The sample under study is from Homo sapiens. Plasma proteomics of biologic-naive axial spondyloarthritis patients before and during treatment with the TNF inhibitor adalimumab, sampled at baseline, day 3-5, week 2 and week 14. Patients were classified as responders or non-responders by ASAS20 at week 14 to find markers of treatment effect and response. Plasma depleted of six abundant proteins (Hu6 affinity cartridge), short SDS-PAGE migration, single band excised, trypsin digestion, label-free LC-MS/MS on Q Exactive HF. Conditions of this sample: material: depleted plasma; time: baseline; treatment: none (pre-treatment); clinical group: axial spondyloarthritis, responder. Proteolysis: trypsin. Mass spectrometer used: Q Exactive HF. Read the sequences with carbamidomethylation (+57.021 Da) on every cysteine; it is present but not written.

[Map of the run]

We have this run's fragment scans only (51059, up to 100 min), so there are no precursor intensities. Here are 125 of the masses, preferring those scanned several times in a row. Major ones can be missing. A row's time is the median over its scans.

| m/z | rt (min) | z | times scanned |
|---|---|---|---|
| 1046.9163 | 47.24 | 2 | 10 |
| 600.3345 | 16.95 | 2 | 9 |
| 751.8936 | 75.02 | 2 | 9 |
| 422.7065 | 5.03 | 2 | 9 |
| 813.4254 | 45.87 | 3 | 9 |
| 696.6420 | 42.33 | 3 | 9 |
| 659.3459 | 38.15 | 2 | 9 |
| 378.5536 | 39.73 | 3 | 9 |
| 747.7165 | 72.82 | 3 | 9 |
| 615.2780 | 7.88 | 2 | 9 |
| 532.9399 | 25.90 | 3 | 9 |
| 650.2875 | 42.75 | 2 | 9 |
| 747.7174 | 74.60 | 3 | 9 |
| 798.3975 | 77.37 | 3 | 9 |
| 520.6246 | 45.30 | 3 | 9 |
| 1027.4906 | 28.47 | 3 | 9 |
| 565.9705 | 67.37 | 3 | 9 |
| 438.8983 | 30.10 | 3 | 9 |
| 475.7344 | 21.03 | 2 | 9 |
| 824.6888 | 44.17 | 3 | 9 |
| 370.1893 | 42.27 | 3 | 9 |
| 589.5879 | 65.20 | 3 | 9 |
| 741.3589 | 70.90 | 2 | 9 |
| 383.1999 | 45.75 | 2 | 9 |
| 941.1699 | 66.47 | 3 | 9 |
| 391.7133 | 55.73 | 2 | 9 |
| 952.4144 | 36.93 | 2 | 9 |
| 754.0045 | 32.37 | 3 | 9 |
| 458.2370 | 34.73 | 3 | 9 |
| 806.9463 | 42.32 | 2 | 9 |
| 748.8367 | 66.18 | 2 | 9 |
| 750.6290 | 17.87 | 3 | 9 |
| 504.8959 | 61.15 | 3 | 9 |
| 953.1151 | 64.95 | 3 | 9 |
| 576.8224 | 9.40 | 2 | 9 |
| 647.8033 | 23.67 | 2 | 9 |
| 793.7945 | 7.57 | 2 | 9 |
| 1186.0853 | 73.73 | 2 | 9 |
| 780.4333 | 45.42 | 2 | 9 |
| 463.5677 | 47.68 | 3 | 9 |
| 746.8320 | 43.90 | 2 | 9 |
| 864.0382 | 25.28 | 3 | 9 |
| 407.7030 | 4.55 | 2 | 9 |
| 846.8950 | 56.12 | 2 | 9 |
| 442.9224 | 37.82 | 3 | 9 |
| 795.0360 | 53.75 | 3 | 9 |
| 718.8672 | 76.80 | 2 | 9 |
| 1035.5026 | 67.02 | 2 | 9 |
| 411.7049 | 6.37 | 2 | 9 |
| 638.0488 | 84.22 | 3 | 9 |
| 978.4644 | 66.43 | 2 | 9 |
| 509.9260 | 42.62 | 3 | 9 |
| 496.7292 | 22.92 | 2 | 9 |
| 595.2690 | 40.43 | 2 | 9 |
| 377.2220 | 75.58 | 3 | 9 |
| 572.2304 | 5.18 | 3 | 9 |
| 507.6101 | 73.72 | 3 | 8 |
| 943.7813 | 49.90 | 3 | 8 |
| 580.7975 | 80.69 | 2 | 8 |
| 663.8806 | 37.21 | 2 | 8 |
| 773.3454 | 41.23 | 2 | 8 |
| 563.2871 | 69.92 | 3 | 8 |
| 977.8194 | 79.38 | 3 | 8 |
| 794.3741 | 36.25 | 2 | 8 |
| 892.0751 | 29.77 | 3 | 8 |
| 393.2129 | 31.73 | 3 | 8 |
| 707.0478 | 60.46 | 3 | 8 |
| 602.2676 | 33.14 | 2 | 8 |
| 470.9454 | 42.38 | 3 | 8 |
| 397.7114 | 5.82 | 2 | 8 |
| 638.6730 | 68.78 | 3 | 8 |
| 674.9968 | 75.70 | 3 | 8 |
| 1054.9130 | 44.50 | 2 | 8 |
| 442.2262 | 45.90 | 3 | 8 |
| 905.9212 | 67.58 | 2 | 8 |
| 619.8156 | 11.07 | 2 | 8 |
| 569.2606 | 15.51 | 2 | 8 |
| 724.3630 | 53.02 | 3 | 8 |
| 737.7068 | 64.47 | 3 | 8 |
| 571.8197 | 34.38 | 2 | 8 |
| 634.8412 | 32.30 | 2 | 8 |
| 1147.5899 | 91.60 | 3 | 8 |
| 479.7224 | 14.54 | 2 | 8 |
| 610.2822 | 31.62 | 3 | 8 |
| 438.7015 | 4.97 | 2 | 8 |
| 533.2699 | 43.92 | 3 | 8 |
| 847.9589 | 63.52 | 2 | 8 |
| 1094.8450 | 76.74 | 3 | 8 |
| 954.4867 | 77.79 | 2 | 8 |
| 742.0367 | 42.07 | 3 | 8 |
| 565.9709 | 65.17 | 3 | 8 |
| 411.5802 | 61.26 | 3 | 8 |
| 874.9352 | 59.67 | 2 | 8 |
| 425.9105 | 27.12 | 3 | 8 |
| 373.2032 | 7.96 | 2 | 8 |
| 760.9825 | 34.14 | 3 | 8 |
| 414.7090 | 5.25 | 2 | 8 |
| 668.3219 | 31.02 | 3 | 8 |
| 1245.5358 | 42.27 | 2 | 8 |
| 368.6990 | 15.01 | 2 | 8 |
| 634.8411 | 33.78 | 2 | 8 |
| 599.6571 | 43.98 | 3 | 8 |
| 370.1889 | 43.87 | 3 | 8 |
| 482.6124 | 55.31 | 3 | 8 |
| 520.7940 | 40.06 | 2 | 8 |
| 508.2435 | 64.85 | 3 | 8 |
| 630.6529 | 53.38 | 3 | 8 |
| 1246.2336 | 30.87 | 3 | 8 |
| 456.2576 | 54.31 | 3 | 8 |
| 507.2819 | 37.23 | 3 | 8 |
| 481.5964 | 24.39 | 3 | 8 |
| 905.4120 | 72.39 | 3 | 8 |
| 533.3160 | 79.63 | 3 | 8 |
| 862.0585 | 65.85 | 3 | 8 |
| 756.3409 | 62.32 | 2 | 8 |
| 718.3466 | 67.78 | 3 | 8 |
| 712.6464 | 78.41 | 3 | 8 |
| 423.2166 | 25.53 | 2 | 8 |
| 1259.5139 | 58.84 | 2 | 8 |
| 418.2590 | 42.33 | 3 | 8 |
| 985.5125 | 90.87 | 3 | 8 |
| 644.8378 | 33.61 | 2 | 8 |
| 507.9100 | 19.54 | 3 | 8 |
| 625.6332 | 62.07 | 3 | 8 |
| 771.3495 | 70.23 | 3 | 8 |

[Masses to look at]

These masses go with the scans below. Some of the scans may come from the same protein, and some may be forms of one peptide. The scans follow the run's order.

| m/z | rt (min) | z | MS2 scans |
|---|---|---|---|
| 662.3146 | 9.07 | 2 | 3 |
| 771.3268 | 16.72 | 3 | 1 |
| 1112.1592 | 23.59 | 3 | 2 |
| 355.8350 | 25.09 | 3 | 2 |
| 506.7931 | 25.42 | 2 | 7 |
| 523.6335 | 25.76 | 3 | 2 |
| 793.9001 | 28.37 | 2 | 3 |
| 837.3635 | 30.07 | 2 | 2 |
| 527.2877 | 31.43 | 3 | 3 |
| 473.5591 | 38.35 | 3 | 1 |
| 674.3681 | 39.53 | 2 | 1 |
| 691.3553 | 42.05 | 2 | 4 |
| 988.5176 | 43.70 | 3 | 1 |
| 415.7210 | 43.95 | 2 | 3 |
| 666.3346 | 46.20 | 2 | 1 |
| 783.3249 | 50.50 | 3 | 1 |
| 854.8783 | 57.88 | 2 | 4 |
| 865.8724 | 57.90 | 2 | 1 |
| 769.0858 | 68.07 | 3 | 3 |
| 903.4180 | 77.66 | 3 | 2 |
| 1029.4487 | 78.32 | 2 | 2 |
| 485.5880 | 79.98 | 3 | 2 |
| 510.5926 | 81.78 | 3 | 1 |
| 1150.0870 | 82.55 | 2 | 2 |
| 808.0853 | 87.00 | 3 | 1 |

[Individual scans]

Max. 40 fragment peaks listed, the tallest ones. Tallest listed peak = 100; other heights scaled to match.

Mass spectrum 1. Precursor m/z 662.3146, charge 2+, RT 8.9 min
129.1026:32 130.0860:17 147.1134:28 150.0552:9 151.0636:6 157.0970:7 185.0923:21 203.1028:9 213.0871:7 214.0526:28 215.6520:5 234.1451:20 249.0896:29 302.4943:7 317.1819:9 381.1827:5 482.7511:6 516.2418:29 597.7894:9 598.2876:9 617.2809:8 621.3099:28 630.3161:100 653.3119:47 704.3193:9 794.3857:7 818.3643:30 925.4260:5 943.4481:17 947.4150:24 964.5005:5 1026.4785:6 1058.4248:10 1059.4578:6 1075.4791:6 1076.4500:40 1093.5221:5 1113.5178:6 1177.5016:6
Call: ETEGLRQEM[Oxidation]SK (0.99)
From: Apolipoprotein A-I (APOA1, P02647)
Identified fragments: y1-H2O (129.1026), y1-NH3 (130.0860), y1 (147.1134), a2 (203.1028), b2-H2O (213.0871), y2 (234.1451), y3-CH4SO (317.1819), y3 (381.1827), y8++ (482.7511), y10++ (597.7894), y10++ isotope (598.2876), precursor-CH4SO++ (630.3161), precursor-H2O++ (653.3119), y6 (794.3857), b8-H2O (925.4260), b8 (943.4481), y8 (964.5005), y9 (1093.5221), b10-CH4SO (1113.5178), b10 (1177.5016)
Another precursor seems to contribute: TM[Oxidation]QENSTPRED/2 at m/z 662.28, with b2 (249.0896), y4 (516.2418), y6 (704.3193), y7 (818.3643), y8 (947.4150)

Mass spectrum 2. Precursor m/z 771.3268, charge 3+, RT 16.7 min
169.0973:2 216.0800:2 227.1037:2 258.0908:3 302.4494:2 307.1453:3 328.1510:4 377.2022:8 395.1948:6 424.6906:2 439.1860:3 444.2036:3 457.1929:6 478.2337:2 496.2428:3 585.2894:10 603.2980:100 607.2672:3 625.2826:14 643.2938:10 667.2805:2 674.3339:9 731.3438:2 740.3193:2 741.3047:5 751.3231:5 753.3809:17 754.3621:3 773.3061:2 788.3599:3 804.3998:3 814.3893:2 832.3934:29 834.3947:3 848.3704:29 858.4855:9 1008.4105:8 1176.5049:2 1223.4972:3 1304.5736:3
Call: RPYQEGTPCSQCPSGYHCK (0.99)
From: Peptidase inhibitor 16 (PI16, Q6UXB8)
Identified fragments: y2 (307.1453), y7++ (424.6906), y3 (444.2036), y4 (607.2672), b5 (674.3339), b6 (731.3438), y6 (751.3231), a7 (804.3998), b7-H2O (814.3893), b7 (832.3934), y7 (848.3704), y8 (1008.4105), b10 (1176.5049), y10 (1223.4972), b11 (1304.5736)

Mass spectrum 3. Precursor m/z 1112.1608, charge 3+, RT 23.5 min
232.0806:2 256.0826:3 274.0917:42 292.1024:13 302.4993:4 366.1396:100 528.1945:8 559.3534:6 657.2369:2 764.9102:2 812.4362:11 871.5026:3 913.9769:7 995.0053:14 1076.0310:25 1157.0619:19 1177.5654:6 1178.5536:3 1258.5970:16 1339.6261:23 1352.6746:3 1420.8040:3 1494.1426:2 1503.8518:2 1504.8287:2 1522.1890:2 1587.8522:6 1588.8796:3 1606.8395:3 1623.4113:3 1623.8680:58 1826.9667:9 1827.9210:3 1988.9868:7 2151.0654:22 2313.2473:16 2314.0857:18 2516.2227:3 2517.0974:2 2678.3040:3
Call: not identified

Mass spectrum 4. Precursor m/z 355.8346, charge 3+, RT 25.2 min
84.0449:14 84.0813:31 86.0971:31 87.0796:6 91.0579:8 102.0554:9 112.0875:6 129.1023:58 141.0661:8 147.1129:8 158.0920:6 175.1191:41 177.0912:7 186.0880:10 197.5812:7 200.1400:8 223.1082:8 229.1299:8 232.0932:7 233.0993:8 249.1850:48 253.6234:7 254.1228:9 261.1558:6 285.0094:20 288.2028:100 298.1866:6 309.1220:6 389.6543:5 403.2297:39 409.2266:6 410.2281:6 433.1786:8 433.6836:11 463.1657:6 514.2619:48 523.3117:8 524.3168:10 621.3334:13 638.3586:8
Call: AKPALEDLR plus an iron(III) ion in place of three protons (+52.911 Da), site not determined (0.90)
From: Apolipoprotein A-I (APOA1, P02647)
Identified fragments: Imm-K-NH3 (84.0813), Imm-L/I (86.0971), Imm-R-NH3 (112.0875), y1-NH3 (158.0920), y1 (175.1191), b2 (200.1400), y2 (288.2028), b7++ (389.6543), y3 (403.2297), y7++ (433.6836)

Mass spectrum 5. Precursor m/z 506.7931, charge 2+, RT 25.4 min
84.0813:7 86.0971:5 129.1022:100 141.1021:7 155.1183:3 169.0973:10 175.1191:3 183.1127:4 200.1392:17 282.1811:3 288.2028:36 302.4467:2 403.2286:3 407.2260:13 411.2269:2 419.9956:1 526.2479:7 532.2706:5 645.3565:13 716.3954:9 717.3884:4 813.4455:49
Against scan 4, the neutral mass is about 52.91 Da lighter. The peaks in common include that scan's b2, y1, y2 and y3. Shifted by that mass, divided by the ion's charge: that scan's y7++ to 407.2260.
Call: AKPALEDLR (0.99)
From: Apolipoprotein A-I (APOA1, P02647)
Identified fragments: Imm-K-NH3 (84.0813), Imm-L/I (86.0971), int. PA-CO (141.1021), int. PA (169.0973), y1 (175.1191), b2-NH3 (183.1127), b2 (200.1392), int. PAL (282.1811), y2 (288.2028), y3 (403.2286), y7++ (407.2260), b8-NH3++ (411.2269), int. PALED (526.2479), y4 (532.2706), y5 (645.3565), y6 (716.3954), y7 (813.4455)

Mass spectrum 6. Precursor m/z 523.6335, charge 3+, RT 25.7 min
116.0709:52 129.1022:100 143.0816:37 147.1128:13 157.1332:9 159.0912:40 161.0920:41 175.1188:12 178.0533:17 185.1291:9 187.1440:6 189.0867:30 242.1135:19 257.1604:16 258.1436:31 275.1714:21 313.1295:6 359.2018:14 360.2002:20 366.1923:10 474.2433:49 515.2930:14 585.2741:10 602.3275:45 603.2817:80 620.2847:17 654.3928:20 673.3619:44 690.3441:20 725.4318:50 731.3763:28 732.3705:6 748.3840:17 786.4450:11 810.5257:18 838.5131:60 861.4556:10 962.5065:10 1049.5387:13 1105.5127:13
Call: LAARLEALKENGGAR (0.99)
From: Apolipoprotein A-I (APOA1, P02647)
Identified fragments: a2 (157.1332), y1 (175.1188), b2 (185.1291), y4 (360.2002), y7++ (366.1923), y5 (474.2433), y6-H2O (585.2741), y6 (603.2817), b6 (654.3928), b7 (725.4318), y7 (731.3763), b8 (838.5131)

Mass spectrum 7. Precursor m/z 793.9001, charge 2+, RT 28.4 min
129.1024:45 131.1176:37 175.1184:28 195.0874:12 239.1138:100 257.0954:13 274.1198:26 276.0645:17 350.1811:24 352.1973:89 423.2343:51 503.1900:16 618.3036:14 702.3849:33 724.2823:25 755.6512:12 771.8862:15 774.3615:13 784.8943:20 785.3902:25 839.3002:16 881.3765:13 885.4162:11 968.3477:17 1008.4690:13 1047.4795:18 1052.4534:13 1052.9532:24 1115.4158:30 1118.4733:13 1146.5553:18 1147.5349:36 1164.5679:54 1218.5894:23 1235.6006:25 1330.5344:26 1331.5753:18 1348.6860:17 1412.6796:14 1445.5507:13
Call: THLAPYSDELRQ[Deamidated]R (0.80); alternatively none of these (0.20)
From: Apolipoprotein A-I (APOA1, P02647), if the peptide is right
Identified fragments: y1 (175.1184), b2 (239.1138), b3 (352.1973), b4 (423.2343), y10++ (618.3036), y5 (702.3849), precursor-H2O++ (784.8943), precursor-NH3++ (785.3902), b8 (885.4162), y9-H2O (1146.5553), y9-NH3 (1147.5349), y9 (1164.5679), y10 (1235.6006), y11 (1348.6860), b12 (1412.6796)

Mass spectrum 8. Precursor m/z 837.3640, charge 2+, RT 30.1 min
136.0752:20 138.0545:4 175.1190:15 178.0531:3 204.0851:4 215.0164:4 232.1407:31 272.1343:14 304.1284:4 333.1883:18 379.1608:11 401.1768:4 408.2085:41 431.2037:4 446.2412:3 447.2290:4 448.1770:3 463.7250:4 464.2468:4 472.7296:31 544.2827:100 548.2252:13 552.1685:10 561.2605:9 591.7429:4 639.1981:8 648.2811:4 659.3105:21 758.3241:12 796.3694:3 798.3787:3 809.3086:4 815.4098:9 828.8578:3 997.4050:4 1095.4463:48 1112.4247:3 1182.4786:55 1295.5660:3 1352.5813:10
Call: unidentified

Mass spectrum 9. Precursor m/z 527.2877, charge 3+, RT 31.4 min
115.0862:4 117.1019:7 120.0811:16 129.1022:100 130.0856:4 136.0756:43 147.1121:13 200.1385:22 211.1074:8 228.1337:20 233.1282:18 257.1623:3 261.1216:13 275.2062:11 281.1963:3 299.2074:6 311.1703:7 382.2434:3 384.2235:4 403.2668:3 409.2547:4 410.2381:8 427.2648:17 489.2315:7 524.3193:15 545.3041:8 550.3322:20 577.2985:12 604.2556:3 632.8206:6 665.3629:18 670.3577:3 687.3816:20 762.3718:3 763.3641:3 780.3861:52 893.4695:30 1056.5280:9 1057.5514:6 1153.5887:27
Call: AKVQPYLDDFQKK (0.99)
From: Apolipoprotein A-I (APOA1, P02647)
Identified fragments: Imm-F (120.0811), y1-H2O (129.1022), y1-NH3 (130.0856), Imm-Y (136.0756), y1 (147.1121), b2 (200.1385), int. VQ (228.1337), int. PY-CO (233.1282), int. QK (257.1623), int. PY (261.1216), y2 (275.2062), b3-H2O (281.1963), b3 (299.2074), y3 (403.2668), b4-H2O (409.2547), b4-NH3 (410.2381), b4 (427.2648), int. PYLD (489.2315), b5 (524.3193), y4 (550.3322), y9++ (577.2985), int. PYLDD (604.2556), y10-NH3++ (632.8206), y5 (665.3629), b6-NH3 (670.3577), b6 (687.3816), y6-H2O (762.3718), y6-NH3 (763.3641), y6 (780.3861), y7 (893.4695), y8 (1056.5280), y9 (1153.5887)

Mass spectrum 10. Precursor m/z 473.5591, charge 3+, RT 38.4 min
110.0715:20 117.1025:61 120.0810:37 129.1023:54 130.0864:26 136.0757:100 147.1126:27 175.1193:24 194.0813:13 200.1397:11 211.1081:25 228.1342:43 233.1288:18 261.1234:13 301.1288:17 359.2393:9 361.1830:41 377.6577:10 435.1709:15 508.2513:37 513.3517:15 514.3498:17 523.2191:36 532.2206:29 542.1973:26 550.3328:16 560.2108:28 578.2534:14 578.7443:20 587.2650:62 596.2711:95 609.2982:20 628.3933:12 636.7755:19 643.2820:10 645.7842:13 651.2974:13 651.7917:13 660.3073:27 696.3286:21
Call: VQPYLDDFQKK with a calcium ion in place of two protons (+37.947 Da) (unlocalised) (0.40); alternatively none of these (0.60)
From: Apolipoprotein A-I (APOA1, P02647), if the peptide is right
Identified fragments: Imm-F (120.0810), y1-H2O (129.1023), y1-NH3 (130.0864), Imm-Y (136.0757), y1 (147.1126), a2 (200.1397), b2-NH3 (211.1081), b2 (228.1342), int. PY-CO (233.1288), int. PY (261.1234), y4 (550.3328), y9-H2O++ (587.2650), y9++ (596.2711), b10++ (636.7755), y10-H2O++ (651.2974), y10-NH3++ (651.7917), y10++ (660.3073)

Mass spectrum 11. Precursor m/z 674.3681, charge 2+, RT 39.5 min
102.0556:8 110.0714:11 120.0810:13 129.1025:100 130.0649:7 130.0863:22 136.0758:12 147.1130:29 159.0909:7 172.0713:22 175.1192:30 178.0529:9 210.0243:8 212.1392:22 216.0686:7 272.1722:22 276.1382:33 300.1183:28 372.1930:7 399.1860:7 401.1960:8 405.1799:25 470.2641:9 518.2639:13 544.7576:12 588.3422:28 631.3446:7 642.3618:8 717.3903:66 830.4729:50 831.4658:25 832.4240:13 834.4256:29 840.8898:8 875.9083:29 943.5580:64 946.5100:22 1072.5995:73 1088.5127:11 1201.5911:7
Call: M[Oxidation]KELLETVVNR (0.99)
From: Apolipoprotein C-IV (APOC4, P55056)
Identified fragments: Imm-E (102.0556), y1 (175.1192), b2-CH4SO (212.1392), b2 (276.1382), b3 (405.1799), b4 (518.2639), y5 (588.3422), b5 (631.3446), y6 (717.3903), y7 (830.4729), y8 (943.5580), y9 (1072.5995)

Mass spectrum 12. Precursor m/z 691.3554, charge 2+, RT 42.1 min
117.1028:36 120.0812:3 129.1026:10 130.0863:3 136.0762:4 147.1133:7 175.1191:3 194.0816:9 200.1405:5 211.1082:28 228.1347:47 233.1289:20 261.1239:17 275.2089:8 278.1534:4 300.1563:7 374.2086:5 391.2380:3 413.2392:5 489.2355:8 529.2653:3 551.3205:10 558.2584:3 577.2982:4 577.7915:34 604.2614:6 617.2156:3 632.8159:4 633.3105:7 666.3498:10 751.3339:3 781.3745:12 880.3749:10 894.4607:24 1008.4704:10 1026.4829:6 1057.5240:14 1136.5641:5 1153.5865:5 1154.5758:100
Call: VQPYLDDFQ[Deamidated]KK (0.98)
From: Apolipoprotein A-I (APOA1, P02647)
Identified fragments: Imm-F (120.0812), y1-H2O (129.1026), y1-NH3 (130.0863), Imm-Y (136.0762), y1 (147.1133), a2 (200.1405), b2-NH3 (211.1082), b2 (228.1347), int. PY-CO (233.1289), int. PY (261.1239), y2 (275.2089), int. PYL (374.2086), int. PYLD (489.2355), y8++ (529.2653), y4 (551.3205), y9++ (577.7915), int. PYLDD (604.2614), y10-H2O++ (632.8159), y10-NH3++ (633.3105), y5 (666.3498), int. PYLDDF (751.3339), y6 (781.3745), y7 (894.4607), y8 (1057.5240), y9-H2O (1136.5641), y9 (1154.5758)

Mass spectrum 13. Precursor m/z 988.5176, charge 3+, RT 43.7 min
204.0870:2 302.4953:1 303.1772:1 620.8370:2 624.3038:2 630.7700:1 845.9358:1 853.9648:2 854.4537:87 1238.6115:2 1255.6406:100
Call: no confident match

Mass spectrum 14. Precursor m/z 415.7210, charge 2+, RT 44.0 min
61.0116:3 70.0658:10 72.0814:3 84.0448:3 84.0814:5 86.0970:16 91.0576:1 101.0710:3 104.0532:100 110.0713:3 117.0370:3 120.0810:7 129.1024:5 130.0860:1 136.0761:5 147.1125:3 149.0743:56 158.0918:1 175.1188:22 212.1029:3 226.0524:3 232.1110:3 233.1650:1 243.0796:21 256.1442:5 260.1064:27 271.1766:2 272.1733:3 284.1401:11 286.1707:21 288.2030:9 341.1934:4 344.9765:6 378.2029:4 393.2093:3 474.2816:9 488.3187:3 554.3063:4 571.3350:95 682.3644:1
Call: MAGPLWR (0.60); alternatively MAGPWLR (0.05); alternatively none of these (0.35)
The order of two neighbouring residues is in doubt.
From: Transmembrane protein 177 (TMEM177, Q53S58), if the peptide is right
Identified fragments under the best match: Imm-P (70.0658), Imm-L/I (86.0970), Imm-M (104.0532), y1-NH3 (158.0918), y1 (175.1188), a3 (232.1110), b3 (260.1064), y4++ (286.1707), y3 (474.2816), y4-NH3 (554.3063), y4 (571.3350), y6-NH3 (682.3644)

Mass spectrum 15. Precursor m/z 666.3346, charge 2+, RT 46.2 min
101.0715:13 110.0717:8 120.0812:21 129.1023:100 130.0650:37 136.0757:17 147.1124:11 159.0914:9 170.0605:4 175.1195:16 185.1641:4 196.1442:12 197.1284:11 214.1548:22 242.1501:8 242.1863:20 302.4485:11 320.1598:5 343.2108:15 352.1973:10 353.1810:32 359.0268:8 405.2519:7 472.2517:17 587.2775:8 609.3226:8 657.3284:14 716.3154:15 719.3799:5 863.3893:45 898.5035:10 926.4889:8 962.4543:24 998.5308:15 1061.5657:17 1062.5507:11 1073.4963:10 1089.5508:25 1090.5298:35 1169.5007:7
Call: QIQVFEDEPAR (0.99)
From: Interleukin-1 receptor accessory protein (IL1RAP, Q9NPH3)
Identified fragments: a1 (101.0715), Imm-F (120.0812), y1 (175.1195), a2 (214.1548), b2 (242.1501), y3 (343.2108), b3-H2O (352.1973), b3-NH3 (353.1810), y4 (472.2517), y5 (587.2775), precursor-H2O++ (657.3284), y6 (716.3154), y7 (863.3893), y8 (962.4543), y9-NH3 (1073.4963), y9 (1090.5298)

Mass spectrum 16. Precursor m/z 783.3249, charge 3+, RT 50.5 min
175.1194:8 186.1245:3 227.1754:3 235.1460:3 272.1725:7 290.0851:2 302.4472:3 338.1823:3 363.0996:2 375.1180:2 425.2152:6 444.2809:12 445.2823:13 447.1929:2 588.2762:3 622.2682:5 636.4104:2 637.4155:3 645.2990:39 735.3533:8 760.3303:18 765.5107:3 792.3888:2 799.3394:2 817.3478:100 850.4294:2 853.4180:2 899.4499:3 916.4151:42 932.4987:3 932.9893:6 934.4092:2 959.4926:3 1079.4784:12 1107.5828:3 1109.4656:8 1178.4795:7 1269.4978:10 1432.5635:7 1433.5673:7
Call: GKFCEIGSDDCYVGDGYSYR (0.99)
From: Factor VII-activating protease (HABP2, Q14520)
Identified fragments: y1 (175.1194), b2 (186.1245), y2 (338.1823), int. GSDD (375.1180), y3 (425.2152), y4 (588.2762), b5 (622.2682), y5 (645.2990), b6 (735.3533), y6 (760.3303), y7-H2O (799.3394), y7 (817.3478), y8 (916.4151), y9 (1079.4784), b10 (1109.4656), b11 (1269.4978), b12 (1432.5635), b12 isotope (1433.5673)

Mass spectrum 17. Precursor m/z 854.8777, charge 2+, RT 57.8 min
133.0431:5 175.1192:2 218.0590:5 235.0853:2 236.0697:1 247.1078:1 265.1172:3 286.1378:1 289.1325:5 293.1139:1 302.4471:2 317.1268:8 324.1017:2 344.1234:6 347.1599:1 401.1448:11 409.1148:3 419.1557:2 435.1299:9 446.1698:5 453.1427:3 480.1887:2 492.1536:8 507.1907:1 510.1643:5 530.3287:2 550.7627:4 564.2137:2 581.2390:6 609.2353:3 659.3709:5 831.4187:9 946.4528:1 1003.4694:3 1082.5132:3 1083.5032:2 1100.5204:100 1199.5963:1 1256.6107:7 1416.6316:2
Call: EYCGVPGDGDEELLR (0.99)
From: Protein AMBP (AMBP, P02760)
Identified fragments: Imm-C(cam) (133.0431), y1 (175.1192), int. CG (218.0590), a2 (265.1172), b2 (293.1139), int. CGV (317.1268), int. YC (324.1017), b3-H2O (435.1299), b3 (453.1427), int. YCGV (480.1887), b4-H2O (492.1536), b4 (510.1643), y4 (530.3287), y10++ (550.7627), a5 (581.2390), b5 (609.2353), y5 (659.3709), y7 (831.4187), y8 (946.4528), y9 (1003.4694), y10-H2O (1082.5132), y10-NH3 (1083.5032), y10 (1100.5204), y11 (1199.5963), y12 (1256.6107), y13 (1416.6316)

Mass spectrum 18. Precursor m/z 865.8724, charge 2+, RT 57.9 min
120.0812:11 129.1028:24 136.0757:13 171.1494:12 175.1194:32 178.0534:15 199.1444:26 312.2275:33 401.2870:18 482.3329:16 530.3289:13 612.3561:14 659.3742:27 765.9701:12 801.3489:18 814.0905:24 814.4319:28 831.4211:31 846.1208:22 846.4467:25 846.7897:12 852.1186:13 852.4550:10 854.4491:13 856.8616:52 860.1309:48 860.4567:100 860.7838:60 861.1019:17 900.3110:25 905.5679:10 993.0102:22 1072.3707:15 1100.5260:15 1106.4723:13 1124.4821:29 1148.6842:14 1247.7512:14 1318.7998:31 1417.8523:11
Call: EYCGVPGDGDEELLR and a sodium ion in place of a proton (+21.982 Da), position not fixed by the fragments (0.40); alternatively none of these (0.60)
From: Protein AMBP (AMBP, P02760), if the peptide is right
Identified fragments: Imm-Y (136.0757), y1 (175.1194), y3 (401.2870), y4 (530.3289), y5 (659.3742), y7 (831.4211), precursor-H2O++ (856.8616), b8 (900.3110), b10 (1072.3707), y10 (1100.5260)

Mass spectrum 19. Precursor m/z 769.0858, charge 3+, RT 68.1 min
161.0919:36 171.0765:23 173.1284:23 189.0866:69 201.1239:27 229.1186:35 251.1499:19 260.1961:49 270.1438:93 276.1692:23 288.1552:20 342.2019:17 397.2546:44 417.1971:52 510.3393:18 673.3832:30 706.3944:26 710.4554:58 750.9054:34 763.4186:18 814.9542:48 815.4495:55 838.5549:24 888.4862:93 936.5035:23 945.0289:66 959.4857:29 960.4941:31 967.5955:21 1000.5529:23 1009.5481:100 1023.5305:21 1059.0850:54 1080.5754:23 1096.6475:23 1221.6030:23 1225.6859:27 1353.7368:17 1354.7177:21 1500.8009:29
Call: STVELFKFQEEEKSLLHLK (0.99)
From: Serum paraoxonase/arylesterase 1 (PON1, P27169)
Identified fragments: a2 (161.0919), b2-H2O (171.0765), int. TV-CO (173.1284), b2 (189.0866), int. TV (201.1239), int. VE (229.1186), int. LH (251.1499), y2 (260.1961), b3-H2O (270.1438), int. FK (276.1692), b3 (288.1552), int. VEL (342.2019), y3 (397.2546), b4 (417.1971), y4 (510.3393), y17+++ (706.3944), y6 (710.4554), y12++ (750.9054), y13++ (814.9542), y13++ isotope (815.4495), y7 (838.5549), y14++ (888.4862), y15++ (945.0289), y8 (967.5955), y16-H2O++ (1000.5529), y16++ (1009.5481), b17++ (1023.5305), y17++ (1059.0850), b9 (1080.5754), y10 (1225.6859), y11 (1353.7368), y12 (1500.8009)

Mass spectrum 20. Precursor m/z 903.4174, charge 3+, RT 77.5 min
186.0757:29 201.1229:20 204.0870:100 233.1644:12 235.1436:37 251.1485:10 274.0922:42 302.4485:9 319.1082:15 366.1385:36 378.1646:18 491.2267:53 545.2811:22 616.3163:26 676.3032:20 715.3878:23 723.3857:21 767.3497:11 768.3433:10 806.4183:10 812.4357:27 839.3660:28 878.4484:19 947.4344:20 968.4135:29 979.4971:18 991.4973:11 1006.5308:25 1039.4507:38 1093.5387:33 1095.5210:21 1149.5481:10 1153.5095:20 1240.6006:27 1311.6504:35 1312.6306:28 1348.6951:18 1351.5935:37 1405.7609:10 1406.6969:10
Call: unknown

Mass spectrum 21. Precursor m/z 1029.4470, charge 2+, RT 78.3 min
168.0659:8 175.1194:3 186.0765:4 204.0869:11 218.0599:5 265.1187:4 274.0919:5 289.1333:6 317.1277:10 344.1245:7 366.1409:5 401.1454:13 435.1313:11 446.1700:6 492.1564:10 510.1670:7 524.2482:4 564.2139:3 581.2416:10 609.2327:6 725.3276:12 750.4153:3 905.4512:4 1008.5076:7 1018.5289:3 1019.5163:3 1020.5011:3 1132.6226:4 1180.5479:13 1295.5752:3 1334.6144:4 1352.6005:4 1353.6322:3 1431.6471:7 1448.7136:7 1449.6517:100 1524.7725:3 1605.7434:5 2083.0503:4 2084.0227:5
Relative to scan 17, this peptide measures about 349.14 Da heavier. Recurring here: that scan's b4 and b5. Shifted by that mass: scan 17's y1 to 524.2482 (y4 here), y5 to 1008.5076 (y8 here), y7 to 1180.5479 (y10 here), y8 to 1295.5752 (y11 here), y9 to 1352.6005 (y12 here).
Call: EYCGVPGDGDEELLRFSN[Deamidated] (0.98)
From: Protein AMBP (AMBP, P02760)
Identified fragments: int. CG (218.0599), a2 (265.1187), int. CGV (317.1277), b3-H2O (435.1313), b4-H2O (492.1564), b4 (510.1670), y4 (524.2482), a5 (581.2416), b5 (609.2327), y13++ (725.3276), y6 (750.4153), y8 (1008.5076), y10 (1180.5479), y11 (1295.5752), y12 (1352.6005), y13-H2O (1431.6471), y13 (1449.6517), y15 (1605.7434)

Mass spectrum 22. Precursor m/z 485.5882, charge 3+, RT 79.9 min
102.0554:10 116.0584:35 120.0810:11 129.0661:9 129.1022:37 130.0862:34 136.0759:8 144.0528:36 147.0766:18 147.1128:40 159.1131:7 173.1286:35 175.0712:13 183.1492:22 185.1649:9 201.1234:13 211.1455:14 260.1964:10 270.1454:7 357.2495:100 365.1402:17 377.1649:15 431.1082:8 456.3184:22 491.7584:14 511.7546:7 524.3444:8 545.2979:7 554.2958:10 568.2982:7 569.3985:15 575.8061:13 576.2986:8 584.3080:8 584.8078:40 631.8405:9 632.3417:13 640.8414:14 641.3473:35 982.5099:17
Call: TVLTVIKWKGEK and an iron(III) ion in place of three protons (+52.911 Da), position not fixed by the fragments (0.30); alternatively QSPIENNSEPLVK (0.25); alternatively none of these (0.45)
More than one peptide fits the precursor and some of the fragments.
From: Interleukin-1 receptor accessory protein (IL1RAP, Q9NPH3), if the peptide is right
Identified fragments under the best match: y1-H2O (129.1022), y1-NH3 (130.0862), y1 (147.1128), a2 (173.1286), b2 (201.1234), y8-H2O++ (511.7546)

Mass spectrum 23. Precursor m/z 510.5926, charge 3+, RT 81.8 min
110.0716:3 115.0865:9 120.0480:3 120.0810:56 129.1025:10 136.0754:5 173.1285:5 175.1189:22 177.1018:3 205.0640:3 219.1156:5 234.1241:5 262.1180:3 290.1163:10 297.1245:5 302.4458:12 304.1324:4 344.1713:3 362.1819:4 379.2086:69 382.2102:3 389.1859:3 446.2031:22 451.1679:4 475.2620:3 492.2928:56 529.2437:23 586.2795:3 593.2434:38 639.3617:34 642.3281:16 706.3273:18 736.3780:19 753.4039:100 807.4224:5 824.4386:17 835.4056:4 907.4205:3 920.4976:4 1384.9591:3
Call: AAM[Oxidation]VGM[Oxidation]LANFLGFR (0.99)
From: Angiotensinogen (AGT, P01019)
Identified fragments: a2 (115.0865), Imm-F (120.0810), y1 (175.1189), int. GM[Oxidation] (205.0640), a3 (262.1180), b3 (290.1163), int. M[Oxidation]VG (304.1324), y3-NH3 (362.1819), y3 (379.2086), b5-CH4SO (382.2102), b4 (389.1859), b5 (446.2031), int. M[Oxidation]VGM[Oxidation] (451.1679), y4-NH3 (475.2620), y4 (492.2928), b6-CH4SO (529.2437), b6 (593.2434), y5 (639.3617), b7-CH4SO (642.3281), b7 (706.3273), y6-NH3 (736.3780), y6 (753.4039), y7-NH3 (807.4224), y7 (824.4386), y8-NH3 (920.4976)

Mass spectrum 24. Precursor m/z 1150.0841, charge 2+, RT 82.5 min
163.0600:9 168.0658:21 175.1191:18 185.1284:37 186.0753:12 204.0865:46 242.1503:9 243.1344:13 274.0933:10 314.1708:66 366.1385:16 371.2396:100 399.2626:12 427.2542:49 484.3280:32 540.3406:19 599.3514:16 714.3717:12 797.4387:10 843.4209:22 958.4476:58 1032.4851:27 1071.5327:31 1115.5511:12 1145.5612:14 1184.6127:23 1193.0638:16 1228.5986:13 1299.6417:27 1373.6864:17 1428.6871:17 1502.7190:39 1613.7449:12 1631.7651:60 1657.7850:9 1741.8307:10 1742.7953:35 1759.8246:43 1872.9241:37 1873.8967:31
Call: LTMNPNWTVRSDSELEIPVP selected as M+1 (0.40); alternatively LENNFDDIKHTTLGERGALR (0.10); alternatively none of these (0.50)
More than one peptide fits the precursor and some of the fragments.
From: WAP four-disulfide core domain protein 3 (WFDC3, Q8IUB2), if the peptide is right
Identified fragments under the best match: b8 (958.4476), b13 (1502.7190), b14-H2O (1613.7449), b14 (1631.7651), b16 (1873.8967)

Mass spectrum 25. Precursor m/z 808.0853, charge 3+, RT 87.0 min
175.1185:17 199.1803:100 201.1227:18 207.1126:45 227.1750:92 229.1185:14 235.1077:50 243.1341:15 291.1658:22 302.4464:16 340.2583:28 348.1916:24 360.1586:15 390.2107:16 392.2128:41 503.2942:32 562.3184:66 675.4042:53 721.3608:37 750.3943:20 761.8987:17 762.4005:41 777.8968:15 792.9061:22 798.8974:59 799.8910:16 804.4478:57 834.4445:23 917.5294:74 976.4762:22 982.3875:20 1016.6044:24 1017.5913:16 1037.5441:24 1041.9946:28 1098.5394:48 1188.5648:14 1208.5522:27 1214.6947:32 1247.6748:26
Call: ILLMDLNEEDPTVLELGITGSK + a sodium ion in place of a proton (+21.982 Da) (site open) (0.90)
From: Serum paraoxonase/arylesterase 1 (PON1, P27169)
Identified fragments: a2 (199.1803), int. TV (201.1227), b2 (227.1750), int. DL (229.1185), int. LE (243.1341), y3 (291.1658), b3 (340.2583), int. LMD (360.1586), y4 (392.2128), y6 (562.3184), y7 (675.4042), y8 (804.4478), y9 (917.5294), y18++ (976.4762), y10 (1016.6044), y19++ (1041.9946), y20++ (1098.5394), b10 (1208.5522), y12 (1214.6947)

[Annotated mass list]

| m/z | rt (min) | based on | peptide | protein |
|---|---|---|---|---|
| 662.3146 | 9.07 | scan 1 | ETEGLRQEM[Oxidation]SK | APOA1 |
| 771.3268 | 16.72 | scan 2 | RPYQEGTPCSQCPSGYHCK | PI16 |
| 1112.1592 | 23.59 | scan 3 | unassigned | - |
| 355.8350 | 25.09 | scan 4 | AKPALEDLR with an iron(III) ion in place of three protons (+52.911 Da) (unlocalised) | APOA1 |
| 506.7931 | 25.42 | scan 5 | AKPALEDLR | APOA1 |
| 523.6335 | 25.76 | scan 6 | LAARLEALKENGGAR | APOA1 |
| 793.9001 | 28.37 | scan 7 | THLAPYSDELRQ[Deamidated]R (uncertain) | APOA1, if the peptide is right |
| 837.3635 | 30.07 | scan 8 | unassigned | - |
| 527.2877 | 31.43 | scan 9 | AKVQPYLDDFQKK | APOA1 |
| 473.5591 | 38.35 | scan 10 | VQPYLDDFQKK and a calcium ion in place of two protons (+37.947 Da), position not fixed by the fragments (only a guess) | APOA1, if the peptide is right |
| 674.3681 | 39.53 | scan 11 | M[Oxidation]KELLETVVNR | APOC4 |
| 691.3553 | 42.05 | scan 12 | VQPYLDDFQ[Deamidated]KK | APOA1 |
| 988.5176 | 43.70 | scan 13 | unassigned | - |
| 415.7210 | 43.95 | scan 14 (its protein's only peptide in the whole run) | MAGPLWR (uncertain) | TMEM177, if the peptide is right (rests on one peptide) |
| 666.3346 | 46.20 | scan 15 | QIQVFEDEPAR | IL1RAP |
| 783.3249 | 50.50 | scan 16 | GKFCEIGSDDCYVGDGYSYR | HABP2 |
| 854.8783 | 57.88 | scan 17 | EYCGVPGDGDEELLR | AMBP |
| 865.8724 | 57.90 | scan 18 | EYCGVPGDGDEELLR with a sodium ion in place of a proton (+21.982 Da); the site is not settled (only a guess) | AMBP, if the peptide is right |
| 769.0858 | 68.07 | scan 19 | STVELFKFQEEEKSLLHLK | PON1 |
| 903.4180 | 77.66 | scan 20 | unassigned | - |
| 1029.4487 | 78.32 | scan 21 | EYCGVPGDGDEELLRFSN[Deamidated] | AMBP |
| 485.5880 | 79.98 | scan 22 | TVLTVIKWKGEK + an iron(III) ion in place of three protons (+52.911 Da) (site open) (only a guess) | IL1RAP, if the peptide is right |
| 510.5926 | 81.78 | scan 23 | AAM[Oxidation]VGM[Oxidation]LANFLGFR | AGT |
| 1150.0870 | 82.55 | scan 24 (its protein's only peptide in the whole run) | LTMNPNWTVRSDSELEIPVP selected as M+1 (only a guess) | WFDC3, if the peptide is right (rests on one peptide) |
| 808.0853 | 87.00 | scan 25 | ILLMDLNEEDPTVLELGITGSK + a sodium ion in place of a proton (+21.982 Da) (site open) | PON1 |

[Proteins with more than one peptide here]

- Scans 1, 4, 5, 6, 9 and 12: 5 peptides of Apolipoprotein A-I (APOA1, P02647). These scans cover residues 102-112, 119-131, 198-212 and 231-239 of its 267 residues. Scans 7 and 10 may belong here too.
- Scans 17 and 21: 2 peptides of Protein AMBP (AMBP, P02760). These scans cover residues 335-352 of its 352 residues. Scan 18 may belong here too.
- Scans 19 and 25: 2 peptides of Serum paraoxonase/arylesterase 1 (PON1, P27169). These scans cover residues 85-106 and 139-157 of its 355 residues.